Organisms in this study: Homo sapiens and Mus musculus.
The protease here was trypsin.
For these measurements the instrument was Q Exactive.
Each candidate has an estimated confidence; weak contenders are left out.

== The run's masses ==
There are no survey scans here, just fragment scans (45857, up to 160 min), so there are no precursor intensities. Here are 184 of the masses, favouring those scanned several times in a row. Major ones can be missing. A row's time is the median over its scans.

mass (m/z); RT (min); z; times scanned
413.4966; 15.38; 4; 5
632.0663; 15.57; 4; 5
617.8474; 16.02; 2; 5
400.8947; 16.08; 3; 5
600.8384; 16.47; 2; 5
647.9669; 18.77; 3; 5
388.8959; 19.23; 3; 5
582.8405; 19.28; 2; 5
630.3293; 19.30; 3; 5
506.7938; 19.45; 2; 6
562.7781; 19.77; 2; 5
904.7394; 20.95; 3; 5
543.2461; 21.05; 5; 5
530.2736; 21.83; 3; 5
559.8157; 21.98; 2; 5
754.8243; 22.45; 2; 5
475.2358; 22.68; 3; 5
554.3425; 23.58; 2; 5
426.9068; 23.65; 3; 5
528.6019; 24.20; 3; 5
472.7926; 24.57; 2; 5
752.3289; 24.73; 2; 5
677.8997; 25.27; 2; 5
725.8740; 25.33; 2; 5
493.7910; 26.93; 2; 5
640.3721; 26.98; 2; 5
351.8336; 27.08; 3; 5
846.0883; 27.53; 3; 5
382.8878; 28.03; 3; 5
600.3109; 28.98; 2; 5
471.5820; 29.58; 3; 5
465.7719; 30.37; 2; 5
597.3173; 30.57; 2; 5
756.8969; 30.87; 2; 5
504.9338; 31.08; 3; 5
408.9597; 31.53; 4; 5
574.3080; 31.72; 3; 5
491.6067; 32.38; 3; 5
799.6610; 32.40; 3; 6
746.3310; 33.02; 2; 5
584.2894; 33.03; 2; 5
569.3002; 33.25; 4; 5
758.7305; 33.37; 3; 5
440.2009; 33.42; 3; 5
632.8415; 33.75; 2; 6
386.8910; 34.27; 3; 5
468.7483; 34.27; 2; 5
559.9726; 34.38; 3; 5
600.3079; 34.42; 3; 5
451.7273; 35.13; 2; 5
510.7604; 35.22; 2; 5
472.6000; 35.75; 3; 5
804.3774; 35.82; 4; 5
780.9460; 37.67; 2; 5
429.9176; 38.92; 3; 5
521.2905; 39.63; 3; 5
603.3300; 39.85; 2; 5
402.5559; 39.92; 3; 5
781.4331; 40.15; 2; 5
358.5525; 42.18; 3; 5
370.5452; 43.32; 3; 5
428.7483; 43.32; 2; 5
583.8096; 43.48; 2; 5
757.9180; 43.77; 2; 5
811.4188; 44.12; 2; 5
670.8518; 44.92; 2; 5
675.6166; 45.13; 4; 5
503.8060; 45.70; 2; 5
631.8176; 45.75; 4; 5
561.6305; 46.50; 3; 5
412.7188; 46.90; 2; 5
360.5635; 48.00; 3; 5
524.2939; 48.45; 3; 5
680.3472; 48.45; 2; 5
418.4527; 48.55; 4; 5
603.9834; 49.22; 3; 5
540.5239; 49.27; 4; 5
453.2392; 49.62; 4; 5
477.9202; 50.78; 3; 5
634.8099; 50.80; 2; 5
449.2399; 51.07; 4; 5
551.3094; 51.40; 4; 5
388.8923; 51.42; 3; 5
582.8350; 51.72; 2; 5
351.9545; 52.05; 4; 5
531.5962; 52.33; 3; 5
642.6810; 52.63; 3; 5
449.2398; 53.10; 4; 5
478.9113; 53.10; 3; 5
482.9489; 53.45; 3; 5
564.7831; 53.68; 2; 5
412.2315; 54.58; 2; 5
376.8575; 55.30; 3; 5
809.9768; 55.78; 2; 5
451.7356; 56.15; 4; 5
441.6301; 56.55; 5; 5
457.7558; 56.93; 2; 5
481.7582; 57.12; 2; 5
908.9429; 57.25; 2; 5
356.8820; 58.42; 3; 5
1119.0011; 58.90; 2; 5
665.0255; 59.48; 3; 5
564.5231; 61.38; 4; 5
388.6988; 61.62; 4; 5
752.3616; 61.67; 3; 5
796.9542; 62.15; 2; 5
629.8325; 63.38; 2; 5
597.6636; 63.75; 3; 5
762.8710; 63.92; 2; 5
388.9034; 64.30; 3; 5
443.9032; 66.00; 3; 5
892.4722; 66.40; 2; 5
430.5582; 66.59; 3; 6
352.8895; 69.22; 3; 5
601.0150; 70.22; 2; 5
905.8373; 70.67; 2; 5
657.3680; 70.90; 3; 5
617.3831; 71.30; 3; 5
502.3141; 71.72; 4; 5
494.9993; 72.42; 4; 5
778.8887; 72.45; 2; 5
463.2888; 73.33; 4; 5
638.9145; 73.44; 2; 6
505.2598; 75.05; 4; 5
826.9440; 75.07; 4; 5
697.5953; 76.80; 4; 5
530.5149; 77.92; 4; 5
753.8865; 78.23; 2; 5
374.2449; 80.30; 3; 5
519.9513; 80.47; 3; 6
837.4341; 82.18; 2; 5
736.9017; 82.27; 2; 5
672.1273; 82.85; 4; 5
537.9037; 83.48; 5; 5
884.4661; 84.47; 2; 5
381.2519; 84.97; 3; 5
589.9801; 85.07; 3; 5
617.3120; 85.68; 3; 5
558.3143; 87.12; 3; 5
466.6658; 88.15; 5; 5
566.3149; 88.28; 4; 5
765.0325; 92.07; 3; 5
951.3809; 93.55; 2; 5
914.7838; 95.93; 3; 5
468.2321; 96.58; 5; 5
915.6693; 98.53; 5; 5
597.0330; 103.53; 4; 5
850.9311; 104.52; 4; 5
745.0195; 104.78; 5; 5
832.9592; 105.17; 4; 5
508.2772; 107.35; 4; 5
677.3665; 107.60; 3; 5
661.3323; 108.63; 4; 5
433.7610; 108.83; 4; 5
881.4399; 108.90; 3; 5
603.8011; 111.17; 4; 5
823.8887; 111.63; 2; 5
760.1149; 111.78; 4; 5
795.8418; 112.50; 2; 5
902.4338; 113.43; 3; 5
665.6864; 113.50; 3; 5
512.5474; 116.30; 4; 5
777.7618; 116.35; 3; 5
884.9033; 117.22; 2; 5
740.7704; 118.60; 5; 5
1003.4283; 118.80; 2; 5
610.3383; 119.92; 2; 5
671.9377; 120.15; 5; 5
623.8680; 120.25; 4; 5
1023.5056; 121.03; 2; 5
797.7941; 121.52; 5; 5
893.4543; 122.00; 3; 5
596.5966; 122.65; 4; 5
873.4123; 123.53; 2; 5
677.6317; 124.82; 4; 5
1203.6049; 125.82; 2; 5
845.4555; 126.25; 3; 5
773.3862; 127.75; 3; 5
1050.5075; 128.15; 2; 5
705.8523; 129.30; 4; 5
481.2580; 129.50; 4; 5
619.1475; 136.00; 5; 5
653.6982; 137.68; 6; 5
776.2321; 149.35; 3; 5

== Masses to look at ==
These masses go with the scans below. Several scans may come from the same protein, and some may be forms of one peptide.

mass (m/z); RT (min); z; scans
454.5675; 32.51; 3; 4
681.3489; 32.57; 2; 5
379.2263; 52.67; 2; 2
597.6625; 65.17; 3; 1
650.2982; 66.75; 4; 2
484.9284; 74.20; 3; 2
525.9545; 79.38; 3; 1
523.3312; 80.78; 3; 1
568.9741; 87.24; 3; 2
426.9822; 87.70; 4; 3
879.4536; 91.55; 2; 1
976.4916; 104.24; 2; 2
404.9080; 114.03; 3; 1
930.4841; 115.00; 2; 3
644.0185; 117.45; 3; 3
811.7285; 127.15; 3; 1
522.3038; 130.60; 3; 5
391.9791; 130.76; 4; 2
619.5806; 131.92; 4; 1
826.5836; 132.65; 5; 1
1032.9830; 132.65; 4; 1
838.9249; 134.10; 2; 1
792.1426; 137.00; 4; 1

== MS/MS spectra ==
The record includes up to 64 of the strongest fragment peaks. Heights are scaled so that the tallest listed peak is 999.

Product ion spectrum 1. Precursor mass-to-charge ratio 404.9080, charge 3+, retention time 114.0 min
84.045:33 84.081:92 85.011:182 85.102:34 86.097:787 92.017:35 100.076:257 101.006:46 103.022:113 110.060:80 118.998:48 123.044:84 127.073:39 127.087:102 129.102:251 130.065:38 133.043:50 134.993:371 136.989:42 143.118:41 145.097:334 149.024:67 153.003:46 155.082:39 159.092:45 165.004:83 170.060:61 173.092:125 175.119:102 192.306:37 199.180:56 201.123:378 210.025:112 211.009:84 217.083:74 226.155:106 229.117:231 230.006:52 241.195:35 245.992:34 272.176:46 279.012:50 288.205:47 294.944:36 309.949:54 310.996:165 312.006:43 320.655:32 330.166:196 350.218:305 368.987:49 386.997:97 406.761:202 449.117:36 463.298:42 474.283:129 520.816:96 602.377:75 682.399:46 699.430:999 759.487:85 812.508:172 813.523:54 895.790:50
Explained peaks:
175.119	y1
288.205	y2
474.283	y3
602.377	y4
699.430	y5
350.218	y5^2
812.508	y6
406.761	y6^2
463.298	y7^2
520.816	y8^2
173.092	b2
682.399	y5-NH3
155.082	b2-H2O
145.097	a2
201.123	int DI-CO
217.083	int TD
226.155	int PK
229.117	int DI
330.166	int TDI
84.081	Imm-K-NH3
86.097	Imm-L/I
159.092	Imm-W
Candidate: ATDILPKWLR
How sure: almost certain
Alternative assignments: nothing close

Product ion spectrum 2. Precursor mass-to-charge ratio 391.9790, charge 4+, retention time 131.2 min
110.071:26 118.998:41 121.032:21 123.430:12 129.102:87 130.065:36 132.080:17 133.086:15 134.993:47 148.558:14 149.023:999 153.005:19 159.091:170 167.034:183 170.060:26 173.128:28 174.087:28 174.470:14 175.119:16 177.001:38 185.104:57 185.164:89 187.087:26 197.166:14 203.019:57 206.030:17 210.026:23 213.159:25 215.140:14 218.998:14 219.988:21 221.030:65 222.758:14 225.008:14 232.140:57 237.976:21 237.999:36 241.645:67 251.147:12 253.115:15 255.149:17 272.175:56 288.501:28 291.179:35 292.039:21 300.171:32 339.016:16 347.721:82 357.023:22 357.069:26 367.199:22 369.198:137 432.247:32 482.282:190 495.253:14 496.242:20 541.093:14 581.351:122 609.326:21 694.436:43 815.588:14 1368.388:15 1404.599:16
Explained peaks:
175.119	y1
232.140	y2
369.198	y3
185.104	y3^2
482.282	y4
241.645	y4^2
581.351	y5
291.179	y5^2
694.436	y6
347.721	y6^2
432.247	y7-NH3^2
174.087	a2
110.071	Imm-H
159.091	Imm-W
Candidate: NSLKELWLVIHGR
How sure: almost certain
Alternative assignments: nothing close

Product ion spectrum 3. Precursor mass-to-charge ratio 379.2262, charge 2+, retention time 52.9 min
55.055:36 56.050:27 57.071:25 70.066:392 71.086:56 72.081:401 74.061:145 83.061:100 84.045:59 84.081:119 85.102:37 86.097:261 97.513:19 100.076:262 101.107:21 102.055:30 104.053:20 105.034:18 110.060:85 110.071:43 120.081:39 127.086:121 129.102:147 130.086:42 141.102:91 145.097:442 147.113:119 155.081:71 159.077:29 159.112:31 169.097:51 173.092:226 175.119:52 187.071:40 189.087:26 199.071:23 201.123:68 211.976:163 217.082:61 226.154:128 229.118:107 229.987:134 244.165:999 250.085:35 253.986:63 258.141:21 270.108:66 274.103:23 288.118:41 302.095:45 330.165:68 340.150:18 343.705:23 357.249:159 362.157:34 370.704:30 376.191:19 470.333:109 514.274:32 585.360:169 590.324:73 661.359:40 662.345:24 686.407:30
Compared with scan 1, the neutral mass is about 455.26 Da lighter. Recurring here: that scan's b2. Shifted by that mass: scan 1's y4 to 147.113 (y1 here), y5 to 244.165 (y2 here), y6 to 357.249 (y3 here).
Explained peaks:
147.113	y1
244.165	y2
357.249	y3
470.333	y4
585.360	y5
686.407	y6
343.705	y6^2
173.092	b2
288.118	b3
129.102	y1-H2O
130.086	y1-NH3
226.154	y2-H2O
155.081	b2-H2O
270.108	b3-H2O
145.097	a2
189.087	int TD-CO
199.071	int TD-H2O
201.123	int DI-CO
217.082	int TD
229.118	int DI
330.165	int TDI
70.066	Imm-P
74.061	Imm-T
84.081	Imm-K-NH3
86.097	Imm-L/I
101.107	Imm-K
Candidate: ATDILPK
How sure: almost certain
Alternative assignments: nothing close

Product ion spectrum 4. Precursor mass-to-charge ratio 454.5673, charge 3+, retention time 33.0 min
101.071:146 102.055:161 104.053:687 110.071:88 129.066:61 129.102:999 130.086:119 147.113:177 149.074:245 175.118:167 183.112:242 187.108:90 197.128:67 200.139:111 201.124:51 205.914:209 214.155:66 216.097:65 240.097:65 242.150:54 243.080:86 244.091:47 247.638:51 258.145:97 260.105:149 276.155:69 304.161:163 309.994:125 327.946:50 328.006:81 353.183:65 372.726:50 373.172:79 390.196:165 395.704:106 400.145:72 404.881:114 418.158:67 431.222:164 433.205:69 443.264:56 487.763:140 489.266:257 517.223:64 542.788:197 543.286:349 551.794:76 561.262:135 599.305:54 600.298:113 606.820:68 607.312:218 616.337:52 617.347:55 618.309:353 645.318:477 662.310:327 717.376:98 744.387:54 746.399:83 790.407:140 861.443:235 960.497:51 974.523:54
Explained peaks:
175.118	y1
304.161	y2
433.205	y3
561.262	y4
662.310	y5
790.407	y6
395.704	y6^2
861.443	y7
431.222	y7^2
974.523	y8
487.763	y8^2
551.794	y9^2
260.105	b2
542.788	y9-H2O^2
543.286	y9-NH3^2
606.820	y10-H2O^2
607.312	y10-NH3^2
243.080	b2-NH3
101.071	Imm-Q
102.055	Imm-E
104.053	Imm-M
Candidate: MQQLAKTQEER
How sure: almost certain
Alternative assignments: nothing close

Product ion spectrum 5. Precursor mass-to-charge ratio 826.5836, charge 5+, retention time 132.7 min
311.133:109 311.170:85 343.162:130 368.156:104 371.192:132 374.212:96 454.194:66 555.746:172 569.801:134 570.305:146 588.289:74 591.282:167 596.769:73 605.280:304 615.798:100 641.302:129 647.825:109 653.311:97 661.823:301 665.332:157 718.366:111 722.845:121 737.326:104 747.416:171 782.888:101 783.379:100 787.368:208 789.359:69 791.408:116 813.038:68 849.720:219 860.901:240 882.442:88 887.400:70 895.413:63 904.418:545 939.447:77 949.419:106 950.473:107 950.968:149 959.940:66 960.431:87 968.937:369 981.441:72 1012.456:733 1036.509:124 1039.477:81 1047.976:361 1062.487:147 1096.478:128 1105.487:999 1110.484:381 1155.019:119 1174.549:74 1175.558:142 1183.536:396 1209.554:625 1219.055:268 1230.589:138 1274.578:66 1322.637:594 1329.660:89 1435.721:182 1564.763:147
Explained peaks:
747.416	y6
374.212	y6^2
1036.509	y9
1230.589	y11
615.798	y11^2
1329.660	y12
665.332	y12^2
722.845	y13^2
787.368	y14^2
860.901	y15^2
904.418	y16^2
968.937	y17^2
1012.456	y18^2
1047.976	y19^2
1105.487	y20^2
737.326	y20^3
1155.019	y21^2
1183.536	y22^2
789.359	y22^3
1219.055	y23^2
813.038	y23^3
641.302	b5
981.441	b9
1110.484	b10
555.746	b10^2
1209.554	b11
605.280	b11^2
1322.637	b12
661.823	b12^2
1435.721	b13
718.366	b13^2
1564.763	b14
782.888	b14^2
895.413	y16-H2O^2
959.940	y17-H2O^2
960.431	y17-NH3^2
1096.478	y20-H2O^2
1274.578	y24-NH3^2
596.769	b11-NH3^2
653.311	b12-NH3^2
343.162	int AGVD
371.192	int LEQ
Candidate: FLNEHPGGEEVLLEQAGVDASESFEDVGHSSDAREMLK
How sure: highly likely
Alternative assignments: nothing close

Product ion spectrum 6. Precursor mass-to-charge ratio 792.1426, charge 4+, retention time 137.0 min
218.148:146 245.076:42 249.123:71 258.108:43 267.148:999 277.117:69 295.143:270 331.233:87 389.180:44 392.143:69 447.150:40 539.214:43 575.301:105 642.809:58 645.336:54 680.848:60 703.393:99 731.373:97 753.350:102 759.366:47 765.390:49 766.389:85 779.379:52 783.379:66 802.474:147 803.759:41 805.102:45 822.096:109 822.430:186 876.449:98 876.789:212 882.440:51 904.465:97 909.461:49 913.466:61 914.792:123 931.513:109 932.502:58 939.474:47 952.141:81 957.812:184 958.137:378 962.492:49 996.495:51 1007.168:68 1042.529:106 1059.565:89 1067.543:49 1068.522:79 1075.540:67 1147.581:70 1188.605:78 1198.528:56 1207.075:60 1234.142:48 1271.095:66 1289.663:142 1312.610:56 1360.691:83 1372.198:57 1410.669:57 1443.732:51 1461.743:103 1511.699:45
Explained peaks:
218.148	y2
331.233	y3
575.301	y5
703.393	y6
802.474	y7
931.513	y8
1059.565	y9
1188.605	y10
1289.663	y11
645.336	y11^2
1360.691	y12
680.848	y12^2
1461.743	y13
731.373	y13^2
1147.581	y20^2
765.390	y20^3
822.096	y22^3
876.449	y23^3
914.792	y24^3
957.812	y25^3
295.143	b2
539.214	b4
1042.529	y9-NH3
1443.732	y13-H2O
267.148	a2
245.076	int ED
249.123	int FE-CO
258.108	int EQ
277.117	int FE
392.143	int FED
822.430	y22^3+i
876.789	y23^3+i
Candidate: FFEDYGLFMREGIVTATEQEVKEDIAK
How sure: almost certain
Alternative assignments: nothing close

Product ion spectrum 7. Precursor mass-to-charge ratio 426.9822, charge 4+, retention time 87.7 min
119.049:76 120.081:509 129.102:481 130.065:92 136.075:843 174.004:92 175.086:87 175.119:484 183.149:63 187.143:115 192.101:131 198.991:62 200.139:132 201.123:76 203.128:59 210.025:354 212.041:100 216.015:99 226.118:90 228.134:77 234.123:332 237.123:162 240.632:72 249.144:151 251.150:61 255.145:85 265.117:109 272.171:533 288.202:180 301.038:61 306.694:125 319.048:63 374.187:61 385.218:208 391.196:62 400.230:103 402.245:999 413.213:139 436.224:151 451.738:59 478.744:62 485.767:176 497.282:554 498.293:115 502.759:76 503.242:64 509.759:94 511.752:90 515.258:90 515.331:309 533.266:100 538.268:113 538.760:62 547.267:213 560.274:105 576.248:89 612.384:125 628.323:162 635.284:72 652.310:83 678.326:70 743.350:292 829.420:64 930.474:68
Explained peaks:
175.119	y1
288.202	y2
402.245	y3
515.331	y4
612.384	y5
306.694	y5^2
265.117	b2
515.258	b4
678.326	b5
511.752	b8^2
547.267	b9^2
385.218	y3-NH3
503.242	b8-NH3^2
538.268	b9-H2O^2
538.760	b9-NH3^2
237.123	a2
136.075	Imm-Y
Candidate: YTLHYKTDAPLNIR
How sure: almost certain
Alternative assignments: nothing close

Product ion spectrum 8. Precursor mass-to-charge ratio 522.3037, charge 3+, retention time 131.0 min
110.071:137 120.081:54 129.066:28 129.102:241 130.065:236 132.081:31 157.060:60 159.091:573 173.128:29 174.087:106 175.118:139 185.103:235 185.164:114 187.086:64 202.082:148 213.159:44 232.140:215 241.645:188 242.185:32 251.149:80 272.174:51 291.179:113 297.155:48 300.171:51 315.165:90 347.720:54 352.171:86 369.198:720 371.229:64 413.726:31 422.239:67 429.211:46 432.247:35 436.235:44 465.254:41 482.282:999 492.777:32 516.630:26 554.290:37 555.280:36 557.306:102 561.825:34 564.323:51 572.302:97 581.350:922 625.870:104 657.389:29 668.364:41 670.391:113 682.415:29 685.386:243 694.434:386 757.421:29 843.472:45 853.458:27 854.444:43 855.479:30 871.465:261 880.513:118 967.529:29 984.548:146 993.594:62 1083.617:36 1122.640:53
The same neutral mass as scan 2, in a different charge state and at about the same time. The peaks in common include scan 2's y3, y3^2, y4, y4^2, y5, y5^2, y6 and y6^2.
Explained peaks:
175.118	y1
232.140	y2
369.198	y3
185.103	y3^2
482.282	y4
241.645	y4^2
581.350	y5
291.179	y5^2
694.434	y6
347.720	y6^2
880.513	y7
993.594	y8
1122.640	y9
561.825	y9^2
625.870	y10^2
682.415	y11^2
202.082	b2
315.165	b3
572.302	b5
685.386	b6
871.465	b7
436.235	b7^2
984.548	b8
492.777	b8^2
1083.617	b9
352.171	y3-NH3
465.254	y4-NH3
564.323	y5-NH3
432.247	y7-NH3^2
297.155	b3-H2O
554.290	b5-H2O
555.280	b5-NH3
668.364	b6-NH3
853.458	b7-H2O
854.444	b7-NH3
967.529	b8-NH3
174.087	a2
657.389	a6
843.472	a7
516.630	prec-NH3^3
185.164	int LV-CO
213.159	int LV
242.185	int LK
251.149	int IH
272.174	int LW-CO
300.171	int LW
371.229	int LKE
429.211	int ELW
557.306	int KELW
110.071	Imm-H
159.091	Imm-W
Candidate: NSLKELWLVIHGR
How sure: almost certain
Alternative assignments: nothing close

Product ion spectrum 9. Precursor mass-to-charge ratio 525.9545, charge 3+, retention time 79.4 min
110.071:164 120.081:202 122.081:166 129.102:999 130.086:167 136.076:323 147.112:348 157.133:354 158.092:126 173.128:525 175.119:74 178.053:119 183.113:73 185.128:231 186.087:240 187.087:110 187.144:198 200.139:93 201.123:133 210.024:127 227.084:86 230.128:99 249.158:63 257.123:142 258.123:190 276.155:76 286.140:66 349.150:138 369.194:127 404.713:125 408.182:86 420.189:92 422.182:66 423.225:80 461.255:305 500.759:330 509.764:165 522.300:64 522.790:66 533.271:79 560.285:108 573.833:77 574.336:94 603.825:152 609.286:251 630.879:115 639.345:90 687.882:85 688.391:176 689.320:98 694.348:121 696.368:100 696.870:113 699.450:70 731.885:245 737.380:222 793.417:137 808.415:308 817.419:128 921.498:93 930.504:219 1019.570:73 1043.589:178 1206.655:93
Explained peaks:
147.112	y1
276.155	y2
423.225	y3
560.285	y4
689.320	y5
817.419	y6
930.504	y7
1043.589	y8
522.300	y8^2
1206.655	y9
603.825	y9^2
639.345	y10^2
696.368	y11^2
731.885	y12^2
185.128	b2
533.271	b5
129.102	y1-H2O
130.086	y1-NH3
157.133	a2
257.123	int ANA
349.150	int NAY
420.189	int ANAY
110.071	Imm-H
120.081	Imm-F
136.076	Imm-Y
696.870	y11^2+i
Candidate: IANAYIIKEHFEK
How sure: almost certain
Alternative assignments: nothing close

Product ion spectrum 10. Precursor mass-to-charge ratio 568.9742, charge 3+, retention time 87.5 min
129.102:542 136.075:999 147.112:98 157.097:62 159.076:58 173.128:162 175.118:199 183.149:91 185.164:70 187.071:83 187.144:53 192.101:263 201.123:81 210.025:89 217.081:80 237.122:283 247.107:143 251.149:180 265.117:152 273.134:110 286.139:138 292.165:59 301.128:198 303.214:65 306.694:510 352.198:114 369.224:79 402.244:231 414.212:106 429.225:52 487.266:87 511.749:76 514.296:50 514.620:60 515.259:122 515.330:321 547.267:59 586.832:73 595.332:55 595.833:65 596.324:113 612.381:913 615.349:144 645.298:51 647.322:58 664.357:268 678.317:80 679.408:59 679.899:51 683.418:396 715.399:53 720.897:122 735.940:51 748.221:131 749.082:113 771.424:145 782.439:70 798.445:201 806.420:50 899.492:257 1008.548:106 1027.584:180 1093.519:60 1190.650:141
Same neutral mass as scan 7, at another charge and at about the same time. Shared peaks include that scan's b5, b8^2, b9^2, y1, y3, y4, y5 and y5^2.
Explained peaks:
175.118	y1
402.244	y3
515.330	y4
612.381	y5
306.694	y5^2
683.418	y6
798.445	y7
899.492	y8
1027.584	y9
514.296	y9^2
1190.650	y10
595.833	y10^2
664.357	y11^2
720.897	y12^2
771.424	y13^2
514.620	y13^3
265.117	b2
515.259	b4
678.317	b5
806.420	b6
511.749	b8^2
1093.519	b9
547.267	b9^2
247.107	b2-H2O
237.122	a2
487.266	a4
159.076	int DA-CO
187.071	int DA
217.081	int TD
251.149	int LH
273.134	int HY-CO
292.165	int YK
301.128	int HY
352.198	int TLH
414.212	int LHY
429.225	int HYK
136.075	Imm-Y
Candidate: YTLHYKTDAPLNIR
How sure: almost certain
Alternative assignments: nothing close

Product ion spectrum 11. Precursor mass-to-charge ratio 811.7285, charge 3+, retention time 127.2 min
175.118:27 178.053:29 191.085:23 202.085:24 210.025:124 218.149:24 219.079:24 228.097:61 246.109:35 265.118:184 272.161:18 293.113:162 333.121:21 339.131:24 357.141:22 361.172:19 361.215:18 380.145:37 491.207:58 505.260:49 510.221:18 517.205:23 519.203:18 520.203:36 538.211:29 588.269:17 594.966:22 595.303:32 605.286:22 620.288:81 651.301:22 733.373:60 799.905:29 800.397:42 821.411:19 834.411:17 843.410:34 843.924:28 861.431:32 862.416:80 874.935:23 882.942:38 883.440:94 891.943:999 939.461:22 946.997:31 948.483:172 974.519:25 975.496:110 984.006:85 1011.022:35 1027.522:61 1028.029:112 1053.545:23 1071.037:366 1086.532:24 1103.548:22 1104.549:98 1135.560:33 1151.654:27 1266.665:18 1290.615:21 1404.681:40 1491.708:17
Explained peaks:
175.118	y1
799.905	y14^2
843.410	y15^2
891.943	y16^2
948.483	y17^2
984.006	y18^2
1027.522	y19^2
1071.037	y20^2
1135.560	y21^2
293.113	b2
380.145	b3
538.211	b5
651.301	b6
834.411	y15-H2O^2
882.942	y16-H2O^2
883.440	y16-NH3^2
975.496	y18-NH3^2
520.203	b5-H2O
265.118	a2
510.221	a5
228.097	int SSA-H2O
246.109	int SSA
272.161	int SAL
1028.029	y19^2+i
Candidate: YESSALPSGQLTSLSEYASRMR
How sure: highly likely
Alternative assignments: nothing close

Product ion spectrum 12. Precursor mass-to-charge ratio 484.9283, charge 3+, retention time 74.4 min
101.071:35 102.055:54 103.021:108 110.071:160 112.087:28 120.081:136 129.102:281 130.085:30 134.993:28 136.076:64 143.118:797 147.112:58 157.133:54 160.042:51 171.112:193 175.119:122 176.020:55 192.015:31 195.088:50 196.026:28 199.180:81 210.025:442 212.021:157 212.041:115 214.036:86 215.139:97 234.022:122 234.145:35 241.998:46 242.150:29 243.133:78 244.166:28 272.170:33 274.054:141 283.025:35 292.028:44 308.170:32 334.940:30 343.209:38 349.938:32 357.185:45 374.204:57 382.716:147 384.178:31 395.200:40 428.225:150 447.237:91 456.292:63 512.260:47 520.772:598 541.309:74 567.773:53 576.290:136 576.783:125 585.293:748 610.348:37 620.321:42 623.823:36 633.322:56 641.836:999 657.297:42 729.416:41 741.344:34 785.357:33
Explained peaks:
175.119	y1
272.170	y2
343.209	y3
382.716	y6^2
447.237	y7^2
520.772	y8^2
585.293	y9^2
641.836	y10^2
428.225	y10^3
171.112	b2
374.204	y6-NH3^2
512.260	y8-NH3^2
576.290	y9-H2O^2
576.783	y9-NH3^2
633.322	y10-NH3^2
143.118	a2
215.139	int LE-CO
243.133	int LE
101.071	Imm-Q
102.055	Imm-E
110.071	Imm-H
112.087	Imm-R-NH3
120.081	Imm-F
Candidate: GLLEFEHQRAPR
How sure: almost certain
Alternative assignments: nothing close

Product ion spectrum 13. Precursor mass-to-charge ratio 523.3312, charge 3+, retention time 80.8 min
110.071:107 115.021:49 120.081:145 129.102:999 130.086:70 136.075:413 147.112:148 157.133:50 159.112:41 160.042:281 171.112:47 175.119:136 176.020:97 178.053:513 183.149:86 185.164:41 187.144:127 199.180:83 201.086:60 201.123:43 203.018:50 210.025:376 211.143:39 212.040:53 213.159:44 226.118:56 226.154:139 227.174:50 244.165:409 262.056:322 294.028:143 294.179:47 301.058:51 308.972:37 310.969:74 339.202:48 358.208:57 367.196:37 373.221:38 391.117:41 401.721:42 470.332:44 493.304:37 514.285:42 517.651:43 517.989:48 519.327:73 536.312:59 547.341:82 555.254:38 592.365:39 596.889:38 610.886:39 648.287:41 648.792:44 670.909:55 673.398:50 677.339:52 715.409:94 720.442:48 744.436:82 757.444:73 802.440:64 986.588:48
Against scan 3, the neutral mass is about 810.53 Da heavier. Recurring here: that scan's y1, y2 and y4.
Explained peaks:
147.112	y1
244.165	y2
470.332	y4
757.444	y7
986.588	y9
670.909	y12^2
720.442	y13^2
129.102	y1-H2O
130.086	y1-NH3
226.154	y2-H2O
211.143	b2-NH3
517.651	prec-NH3^3
517.989	prec-NH3^3+i
Candidate: KVLIQTKATDILPK
How sure: highly likely
Alternative assignments: nothing close

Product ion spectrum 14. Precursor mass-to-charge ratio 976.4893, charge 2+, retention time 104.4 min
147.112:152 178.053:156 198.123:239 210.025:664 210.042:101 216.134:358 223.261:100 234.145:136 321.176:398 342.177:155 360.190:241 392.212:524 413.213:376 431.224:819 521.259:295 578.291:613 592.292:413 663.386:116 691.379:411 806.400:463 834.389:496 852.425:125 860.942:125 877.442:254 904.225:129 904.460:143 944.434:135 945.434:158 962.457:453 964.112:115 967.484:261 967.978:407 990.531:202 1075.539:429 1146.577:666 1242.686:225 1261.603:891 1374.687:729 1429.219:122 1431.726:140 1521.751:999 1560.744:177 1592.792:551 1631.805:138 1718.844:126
Explained peaks:
147.112	y1
234.145	y2
321.176	y3
392.212	y4
521.259	y5
592.292	y6
834.389	y8
962.457	y9
1075.539	y10
1146.577	y11
1261.603	y12
1374.687	y13
1521.751	y14
1592.792	y15
860.942	y16^2
904.460	y17^2
360.190	b4
431.224	b5
578.291	b6
691.379	b7
806.400	b8
877.442	b9
990.531	b10
1431.726	b14
1560.744	b15
1631.805	b16
1718.844	b17
216.134	y2-H2O
944.434	y9-H2O
945.434	y9-NH3
852.425	y16-NH3^2
342.177	b4-H2O
413.213	b5-H2O
663.386	a7
967.484	prec-H2O^2
967.978	prec-NH3^2
Candidate: SGSKAFLDALQNQAEASSK
How sure: almost certain
Alternative assignments: nothing close

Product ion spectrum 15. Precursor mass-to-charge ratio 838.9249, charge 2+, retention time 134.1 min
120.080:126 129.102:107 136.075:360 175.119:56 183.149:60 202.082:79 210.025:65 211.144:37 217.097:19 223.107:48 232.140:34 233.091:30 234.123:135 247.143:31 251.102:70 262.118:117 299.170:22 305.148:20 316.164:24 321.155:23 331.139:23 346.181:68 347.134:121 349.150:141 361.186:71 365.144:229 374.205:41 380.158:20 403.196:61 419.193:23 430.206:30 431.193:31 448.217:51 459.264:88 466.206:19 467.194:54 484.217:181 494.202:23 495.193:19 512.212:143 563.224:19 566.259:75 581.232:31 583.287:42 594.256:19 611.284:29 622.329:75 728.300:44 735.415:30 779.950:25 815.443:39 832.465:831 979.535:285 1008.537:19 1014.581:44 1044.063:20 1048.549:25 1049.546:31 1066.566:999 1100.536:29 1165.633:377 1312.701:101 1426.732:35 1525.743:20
Explained peaks:
175.119	y1
232.140	y2
346.181	y3
459.264	y4
622.329	y5
735.415	y6
832.465	y7
979.535	y8
1066.566	y9
1165.633	y10
1312.701	y11
1426.732	y12
251.102	b2
365.144	b3
512.212	b4
611.284	b5
815.443	y7-NH3
1048.549	y9-H2O
1049.546	y9-NH3
233.091	b2-H2O
347.134	b3-H2O
494.202	b4-H2O
594.256	b5-NH3
223.107	a2
484.217	a4
583.287	a5
183.149	int PL-CO
202.082	int SN
211.144	int PL
234.123	int NF-CO
247.143	int FV
262.118	int NF
331.139	int SNF-H2O
349.150	int SNF
361.186	int NFV
374.205	int PLY
448.217	int SNFV
120.080	Imm-F
136.075	Imm-Y
Candidate: YSNFVSFPLYLNGR
How sure: almost certain
Alternative assignments: nothing close

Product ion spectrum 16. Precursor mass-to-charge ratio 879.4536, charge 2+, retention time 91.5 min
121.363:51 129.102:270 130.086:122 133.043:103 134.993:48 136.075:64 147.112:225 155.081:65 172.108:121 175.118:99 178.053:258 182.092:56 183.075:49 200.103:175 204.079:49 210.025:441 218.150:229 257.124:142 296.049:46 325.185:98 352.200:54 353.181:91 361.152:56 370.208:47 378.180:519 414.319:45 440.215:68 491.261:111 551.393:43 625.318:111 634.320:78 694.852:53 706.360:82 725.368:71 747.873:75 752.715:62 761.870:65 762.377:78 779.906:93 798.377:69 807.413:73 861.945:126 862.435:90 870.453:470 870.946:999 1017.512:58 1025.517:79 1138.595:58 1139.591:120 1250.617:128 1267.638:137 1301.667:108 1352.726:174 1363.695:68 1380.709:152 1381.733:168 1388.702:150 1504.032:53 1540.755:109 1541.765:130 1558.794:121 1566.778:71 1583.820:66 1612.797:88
Explained peaks:
147.112	y1
218.150	y2
378.180	y3
491.261	y4
706.360	y6
1025.517	y8
1138.595	y9
1301.667	y10
1388.702	y11
694.852	y11^2
1558.794	y13
779.906	y13^2
200.103	b2
257.124	b3
370.208	b4
1139.591	b10
1267.638	b11
634.320	b11^2
1380.709	b12
1540.755	b13
129.102	y1-H2O
130.086	y1-NH3
361.152	y3-NH3
1541.765	y13-NH3
1612.797	y14-NH3
182.092	b2-H2O
183.075	b2-NH3
352.200	b4-H2O
353.181	b4-NH3
440.215	b5-NH3
1250.617	b11-NH3
625.318	b11-H2O^2
1363.695	b12-NH3
761.870	b13-H2O^2
762.377	b13-NH3^2
172.108	a2
1352.726	a12
870.453	prec-H2O^2
870.946	prec-NH3^2
133.043	Imm-C(cam)
136.075	Imm-Y
Candidate: QAGLSYIRYSQIC(cam)AK
How sure: almost certain
Alternative assignments: nothing close

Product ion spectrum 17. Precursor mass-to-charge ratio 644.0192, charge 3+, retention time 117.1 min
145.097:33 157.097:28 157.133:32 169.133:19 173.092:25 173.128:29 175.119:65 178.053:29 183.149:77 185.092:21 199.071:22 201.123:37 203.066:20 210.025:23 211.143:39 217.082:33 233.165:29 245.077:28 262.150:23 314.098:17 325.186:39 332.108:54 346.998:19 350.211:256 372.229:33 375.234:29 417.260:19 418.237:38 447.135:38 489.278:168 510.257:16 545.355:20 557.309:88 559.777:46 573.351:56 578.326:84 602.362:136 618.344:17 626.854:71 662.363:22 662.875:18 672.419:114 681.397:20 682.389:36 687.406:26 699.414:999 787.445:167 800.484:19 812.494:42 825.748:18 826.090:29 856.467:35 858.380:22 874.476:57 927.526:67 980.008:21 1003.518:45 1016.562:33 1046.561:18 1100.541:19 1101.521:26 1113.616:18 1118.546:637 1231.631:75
Explained peaks:
175.119	y1
262.150	y2
375.234	y3
489.278	y4
602.362	y5
699.414	y6
350.211	y6^2
812.494	y7
927.526	y8
417.260	b3
573.351	b5
672.419	b6
787.445	b7
874.476	b8
1003.518	b9
1118.546	b10
559.777	b10^2
1231.631	b11
681.397	y6-H2O
682.389	y6-NH3
856.467	b8-H2O
1100.541	b10-H2O
1101.521	b10-NH3
233.165	a2
545.355	a5
157.097	int GV
173.128	int LS-CO
183.149	int IP-CO
199.071	int SE-H2O
201.123	int LS
203.066	int DS
211.143	int IP
217.082	int SE
245.077	int ED
314.098	int DSE-H2O
325.186	int PLN
332.108	int DSE
447.135	int DSED
Candidate: FIRGVVDSEDIPLNLSR
How sure: about even
Alternative assignments: FIRGVVDSEDLPLNISR, about even
The I/L forms fit the peaks equally well.

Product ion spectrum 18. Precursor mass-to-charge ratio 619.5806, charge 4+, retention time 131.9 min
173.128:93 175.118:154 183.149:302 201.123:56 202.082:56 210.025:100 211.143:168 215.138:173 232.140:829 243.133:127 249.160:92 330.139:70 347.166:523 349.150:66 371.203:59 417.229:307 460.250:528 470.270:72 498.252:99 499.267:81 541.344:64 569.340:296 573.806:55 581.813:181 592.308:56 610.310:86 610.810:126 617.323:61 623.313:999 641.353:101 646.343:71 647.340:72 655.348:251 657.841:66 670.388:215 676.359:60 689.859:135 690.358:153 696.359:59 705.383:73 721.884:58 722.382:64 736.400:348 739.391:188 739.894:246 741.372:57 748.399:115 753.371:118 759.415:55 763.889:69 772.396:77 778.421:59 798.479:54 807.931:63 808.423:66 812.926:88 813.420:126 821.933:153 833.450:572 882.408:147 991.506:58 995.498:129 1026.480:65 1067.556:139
Explained peaks:
175.118	y1
232.140	y2
347.166	y3
460.250	y4
623.313	y5
736.400	y6
833.450	y7
417.229	y7^2
1067.556	y9
371.203	b3
470.270	b4
569.340	b5
670.388	b6
798.479	b7
581.813	b10^2
655.348	b11^2
748.399	b13^2
499.267	b13^3
821.933	b14^2
330.139	y3-NH3
646.343	b11-H2O^2
739.391	b13-H2O^2
812.926	b14-H2O^2
813.420	b14-NH3^2
541.344	a5
173.128	int VT-CO
183.149	int PL-CO
201.123	int VT
202.082	int SN
211.143	int PL
349.150	int SNF
739.894	b13-H2O^2+i
Candidate: VRDVVTKYSNFVSFPLYLN(deam)GR
How sure: almost certain
Alternative assignments: nothing close

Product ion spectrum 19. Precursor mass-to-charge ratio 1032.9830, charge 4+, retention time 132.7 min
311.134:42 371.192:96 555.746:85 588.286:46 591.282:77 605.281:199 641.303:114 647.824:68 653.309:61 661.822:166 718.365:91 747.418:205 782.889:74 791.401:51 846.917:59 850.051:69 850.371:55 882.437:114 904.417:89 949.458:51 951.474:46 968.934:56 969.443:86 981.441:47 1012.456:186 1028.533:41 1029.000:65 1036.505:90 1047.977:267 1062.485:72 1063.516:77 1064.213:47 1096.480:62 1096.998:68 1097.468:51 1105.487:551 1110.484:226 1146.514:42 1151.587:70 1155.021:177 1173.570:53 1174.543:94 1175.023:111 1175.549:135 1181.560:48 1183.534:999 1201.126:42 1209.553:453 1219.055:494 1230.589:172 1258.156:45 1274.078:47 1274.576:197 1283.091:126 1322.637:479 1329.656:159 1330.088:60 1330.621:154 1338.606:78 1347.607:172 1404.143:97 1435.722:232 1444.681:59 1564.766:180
Same neutral mass as scan 5, in a different charge state and at about the same time. Shared peaks include scan 5's y16^2, y17^2, y18^2, y19^2, y20^2, y21^2, y22^2 and y23^2.
Explained peaks:
747.418	y6
1036.505	y9
1173.570	y10
1230.589	y11
1329.656	y12
1444.681	y13
904.417	y16^2
968.934	y17^2
1012.456	y18^2
1047.977	y19^2
1105.487	y20^2
1155.021	y21^2
1183.534	y22^2
1219.055	y23^2
1283.091	y24^2
1347.607	y25^2
1404.143	y26^2
641.303	b5
981.441	b9
1110.484	b10
555.746	b10^2
1209.553	b11
605.281	b11^2
1322.637	b12
661.822	b12^2
1435.722	b13
718.365	b13^2
1564.766	b14
782.889	b14^2
846.917	b15^2
882.437	b16^2
1096.480	y20-H2O^2
1146.514	y21-NH3^2
1175.023	y22-NH3^2
1274.078	y24-H2O^2
1274.576	y24-NH3^2
1338.606	y25-H2O^2
653.309	b12-NH3^2
951.474	b18-H2O^2
1181.560	a11
371.192	int LEQ
969.443	y17^2+i
Candidate: FLNEHPGGEEVLLEQAGVDASESFEDVGHSSDAREMLK
How sure: almost certain
Alternative assignments: nothing close

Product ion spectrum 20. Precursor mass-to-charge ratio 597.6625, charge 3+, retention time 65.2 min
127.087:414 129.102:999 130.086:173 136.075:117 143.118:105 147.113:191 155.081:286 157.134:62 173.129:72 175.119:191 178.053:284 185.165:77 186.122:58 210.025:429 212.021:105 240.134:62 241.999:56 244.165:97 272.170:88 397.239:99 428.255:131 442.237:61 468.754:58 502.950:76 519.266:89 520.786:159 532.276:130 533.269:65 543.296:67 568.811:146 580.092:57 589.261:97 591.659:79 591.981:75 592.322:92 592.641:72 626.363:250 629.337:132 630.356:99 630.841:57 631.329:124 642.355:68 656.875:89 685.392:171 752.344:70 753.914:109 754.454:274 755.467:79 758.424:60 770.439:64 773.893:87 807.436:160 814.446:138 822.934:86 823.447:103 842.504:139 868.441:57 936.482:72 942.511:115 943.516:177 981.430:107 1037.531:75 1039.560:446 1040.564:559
Explained peaks:
147.113	y1
532.276	y5
807.436	y7
936.482	y8
1037.531	y9
519.266	y9^2
442.237	b4
626.363	b6
754.454	b7
428.255	b8^2
630.356	b11^2
758.424	b14^2
822.934	b15^2
129.102	y1-H2O
130.086	y1-NH3
642.355	y6-H2O
630.841	y11-H2O^2
656.875	b12-H2O^2
143.118	a2
591.659	prec-H2O^3
591.981	prec-NH3^3
Candidate: AVRDALKTEFKANAEK
How sure: almost certain
Alternative assignments: nothing close

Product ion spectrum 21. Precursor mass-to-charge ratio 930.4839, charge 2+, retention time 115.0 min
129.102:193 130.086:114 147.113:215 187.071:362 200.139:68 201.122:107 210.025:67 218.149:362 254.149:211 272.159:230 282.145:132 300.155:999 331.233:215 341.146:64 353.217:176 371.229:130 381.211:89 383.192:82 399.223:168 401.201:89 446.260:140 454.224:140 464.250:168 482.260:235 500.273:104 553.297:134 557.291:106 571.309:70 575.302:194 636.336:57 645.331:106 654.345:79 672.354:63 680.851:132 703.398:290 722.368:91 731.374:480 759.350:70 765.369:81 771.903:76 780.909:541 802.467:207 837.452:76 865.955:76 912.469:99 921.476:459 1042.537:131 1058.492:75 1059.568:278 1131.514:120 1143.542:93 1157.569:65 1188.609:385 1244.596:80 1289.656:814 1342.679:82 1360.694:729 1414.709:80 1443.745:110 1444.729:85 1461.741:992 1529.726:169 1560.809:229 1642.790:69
Relative to scan 6, the neutral mass is about 1305.59 Da lighter. Shared peaks include scan 6's y9, y10, y11, y11^2, y12, y12^2, y13 and y13^2.
Explained peaks:
147.113	y1
218.149	y2
331.233	y3
446.260	y4
575.302	y5
703.398	y6
802.467	y7
1059.568	y9
1188.609	y10
1289.656	y11
645.331	y11^2
1360.694	y12
680.851	y12^2
1461.741	y13
731.374	y13^2
1560.809	y14
780.909	y14^2
837.452	y15^2
865.955	y16^2
187.071	b2
300.155	b3
399.223	b4
500.273	b5
571.309	b6
672.354	b7
1058.492	b10
1157.569	b11
1414.709	b13
1529.726	b14
765.369	b14^2
129.102	y1-H2O
130.086	y1-NH3
200.139	y2-H2O
201.122	y2-NH3
557.291	y5-H2O
1042.537	y9-NH3
1342.679	y12-H2O
722.368	y13-H2O^2
771.903	y14-H2O^2
282.145	b3-H2O
381.211	b4-H2O
482.260	b5-H2O
553.297	b6-H2O
654.345	b7-H2O
272.159	a3
371.229	a4
921.476	prec-H2O^2
Candidate: EGIVTATEQEVKEDIAK
How sure: almost certain
Alternative assignments: nothing close

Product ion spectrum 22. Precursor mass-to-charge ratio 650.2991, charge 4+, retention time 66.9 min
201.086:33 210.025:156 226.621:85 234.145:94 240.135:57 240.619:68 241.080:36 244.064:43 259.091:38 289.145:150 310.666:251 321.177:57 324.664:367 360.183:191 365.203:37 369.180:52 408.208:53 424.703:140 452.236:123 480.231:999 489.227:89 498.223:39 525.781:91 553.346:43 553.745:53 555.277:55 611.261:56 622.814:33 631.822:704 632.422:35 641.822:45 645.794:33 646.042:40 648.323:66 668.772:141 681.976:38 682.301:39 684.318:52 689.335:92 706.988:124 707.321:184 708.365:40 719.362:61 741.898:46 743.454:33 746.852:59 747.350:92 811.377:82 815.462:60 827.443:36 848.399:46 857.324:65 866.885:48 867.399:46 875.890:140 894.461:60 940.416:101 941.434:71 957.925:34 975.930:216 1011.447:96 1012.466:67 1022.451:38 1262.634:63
Explained peaks:
234.145	y2
321.177	y3
408.208	y4
555.277	y5
684.318	y6
894.461	y8
525.781	y9^2
1262.634	y11
631.822	y11^2
689.335	y12^2
746.852	y13^2
811.377	y14^2
875.890	y15^2
940.416	y16^2
975.930	y17^2
1011.447	y18^2
706.988	y19^3
480.231	b4
240.619	b4^2
289.145	b5^2
648.323	b6
324.664	b6^2
719.362	b7
360.183	b7^2
848.399	b8
424.703	b8^2
489.227	b9^2
553.745	b10^2
611.261	b11^2
668.772	b12^2
957.925	b17^2
1022.451	b18^2
681.976	b18^3
622.814	y11-H2O^2
866.885	y15-H2O^2
452.236	a4
645.794	prec-H2O^4
646.042	prec-NH3^4
201.086	int AE
240.135	int PAA
241.080	int EE-H2O
259.091	int EE
365.203	int RAH
498.223	int PAAEE
708.365	int PDRPIE
707.321	y19^3+i
747.350	y13^2+i
Candidate: DRAHPAAEEEDDPDRPIEFSSSK
How sure: almost certain
Alternative assignments: nothing close

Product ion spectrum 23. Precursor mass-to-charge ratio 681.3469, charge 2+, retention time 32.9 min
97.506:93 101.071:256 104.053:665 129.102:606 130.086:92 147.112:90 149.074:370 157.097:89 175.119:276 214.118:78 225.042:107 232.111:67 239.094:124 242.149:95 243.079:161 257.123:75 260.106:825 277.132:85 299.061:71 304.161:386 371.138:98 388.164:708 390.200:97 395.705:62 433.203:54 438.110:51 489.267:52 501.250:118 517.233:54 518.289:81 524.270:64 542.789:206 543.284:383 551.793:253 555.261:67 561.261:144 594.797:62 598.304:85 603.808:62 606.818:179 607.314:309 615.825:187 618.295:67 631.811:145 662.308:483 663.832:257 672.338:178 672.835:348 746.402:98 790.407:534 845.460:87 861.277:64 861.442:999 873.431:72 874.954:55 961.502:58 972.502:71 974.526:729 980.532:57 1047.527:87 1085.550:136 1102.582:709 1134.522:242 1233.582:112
The same neutral mass as scan 4, at another charge and at about the same time. Recurring here: that scan's y3, y4, y5, y6, y6^2, y7, y8 and y9^2.
Explained peaks:
175.119	y1
304.161	y2
433.203	y3
561.261	y4
662.308	y5
790.407	y6
395.705	y6^2
861.442	y7
974.526	y8
1102.582	y9
551.793	y9^2
615.825	y10^2
260.106	b2
388.164	b3
501.250	b4
1085.550	y9-NH3
542.789	y9-H2O^2
543.284	y9-NH3^2
606.818	y10-H2O^2
607.314	y10-NH3^2
243.079	b2-NH3
371.138	b3-NH3
555.261	b5-NH3
232.111	a2
672.338	prec-H2O^2
672.835	prec-NH3^2
242.149	int QL
257.123	int QQ
101.071	Imm-Q
104.053	Imm-M
Candidate: MQQLAKTQEER
How sure: almost certain
Alternative assignments: nothing close
Probable co-eluting peptide: VGGTSDVEVNEKK, charge 2, m/z 681.35; its peaks: y1 147.112, b2 157.097, b3 214.118, y4 518.289, y6 746.402, y9 1047.527

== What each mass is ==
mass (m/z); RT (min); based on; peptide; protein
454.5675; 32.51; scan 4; MQQLAKTQEER; TRAP1
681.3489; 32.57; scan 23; MQQLAKTQEER; TRAP1
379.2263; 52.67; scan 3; ATDILPK; TRAP1
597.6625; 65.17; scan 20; AVRDALKTEFKANAEK; ATP5F1E
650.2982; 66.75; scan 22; DRAHPAAEEEDDPDRPIEFSSSK; UQCC4
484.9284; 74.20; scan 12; GLLEFEHQRAPR; GANAB
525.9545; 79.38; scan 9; IANAYIIKEHFEK; RMDN1
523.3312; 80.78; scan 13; KVLIQTKATDILPK; TRAP1
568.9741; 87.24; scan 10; YTLHYKTDAPLNIR; TRAP1
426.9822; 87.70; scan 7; YTLHYKTDAPLNIR; TRAP1
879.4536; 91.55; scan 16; QAGLSYIRYSQIC(cam)AK; ATP5F1E (or a close relative)
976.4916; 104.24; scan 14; SGSKAFLDALQNQAEASSK; TRAP1
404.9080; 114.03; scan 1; ATDILPKWLR; TRAP1
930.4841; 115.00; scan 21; EGIVTATEQEVKEDIAK; TRAP1
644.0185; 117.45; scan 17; FIRGVVDSEDIPLNLSR (I or L uncertain); TRAP1 (or a close relative)
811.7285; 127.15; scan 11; YESSALPSGQLTSLSEYASRMR; TRAP1
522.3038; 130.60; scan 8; NSLKELWLVIHGR; CYB5B
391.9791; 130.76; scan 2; NSLKELWLVIHGR; CYB5B
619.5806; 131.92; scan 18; VRDVVTKYSNFVSFPLYLN(deam)GR; TRAP1
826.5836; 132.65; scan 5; FLNEHPGGEEVLLEQAGVDASESFEDVGHSSDAREMLK; CYB5B
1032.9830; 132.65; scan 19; FLNEHPGGEEVLLEQAGVDASESFEDVGHSSDAREMLK; CYB5B
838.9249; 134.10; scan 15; YSNFVSFPLYLNGR; TRAP1
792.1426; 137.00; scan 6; FFEDYGLFMREGIVTATEQEVKEDIAK; TRAP1

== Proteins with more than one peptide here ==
- Scans 1, 3, 4, 6, 7, 10, 11, 13, 14, 15, 17, 18, 21 and 23: 12 peptides of Heat shock protein 75 kDa, mitochondrial (TRAP1, Q12931). These scans cover residues 178-196, 270-290, 327-340, 369-402, 440-466, 470-491 and 624-634 of its 704 residues. 1 of the peptides could also come from a close relative.
- Scans 2, 5, 8 and 19: 2 peptides of Cytochrome b5 type B (CYB5B, O43169). These scans cover residues 36-48 and 55-92 of its 150 residues.
- Scans 16 and 20: 2 peptides of ATP synthase F(1) complex subunit epsilon, mitochondrial (ATP5F1E, P56381). These scans cover residues 7-37 of its 51 residues. 1 of the peptides could also come from a close relative.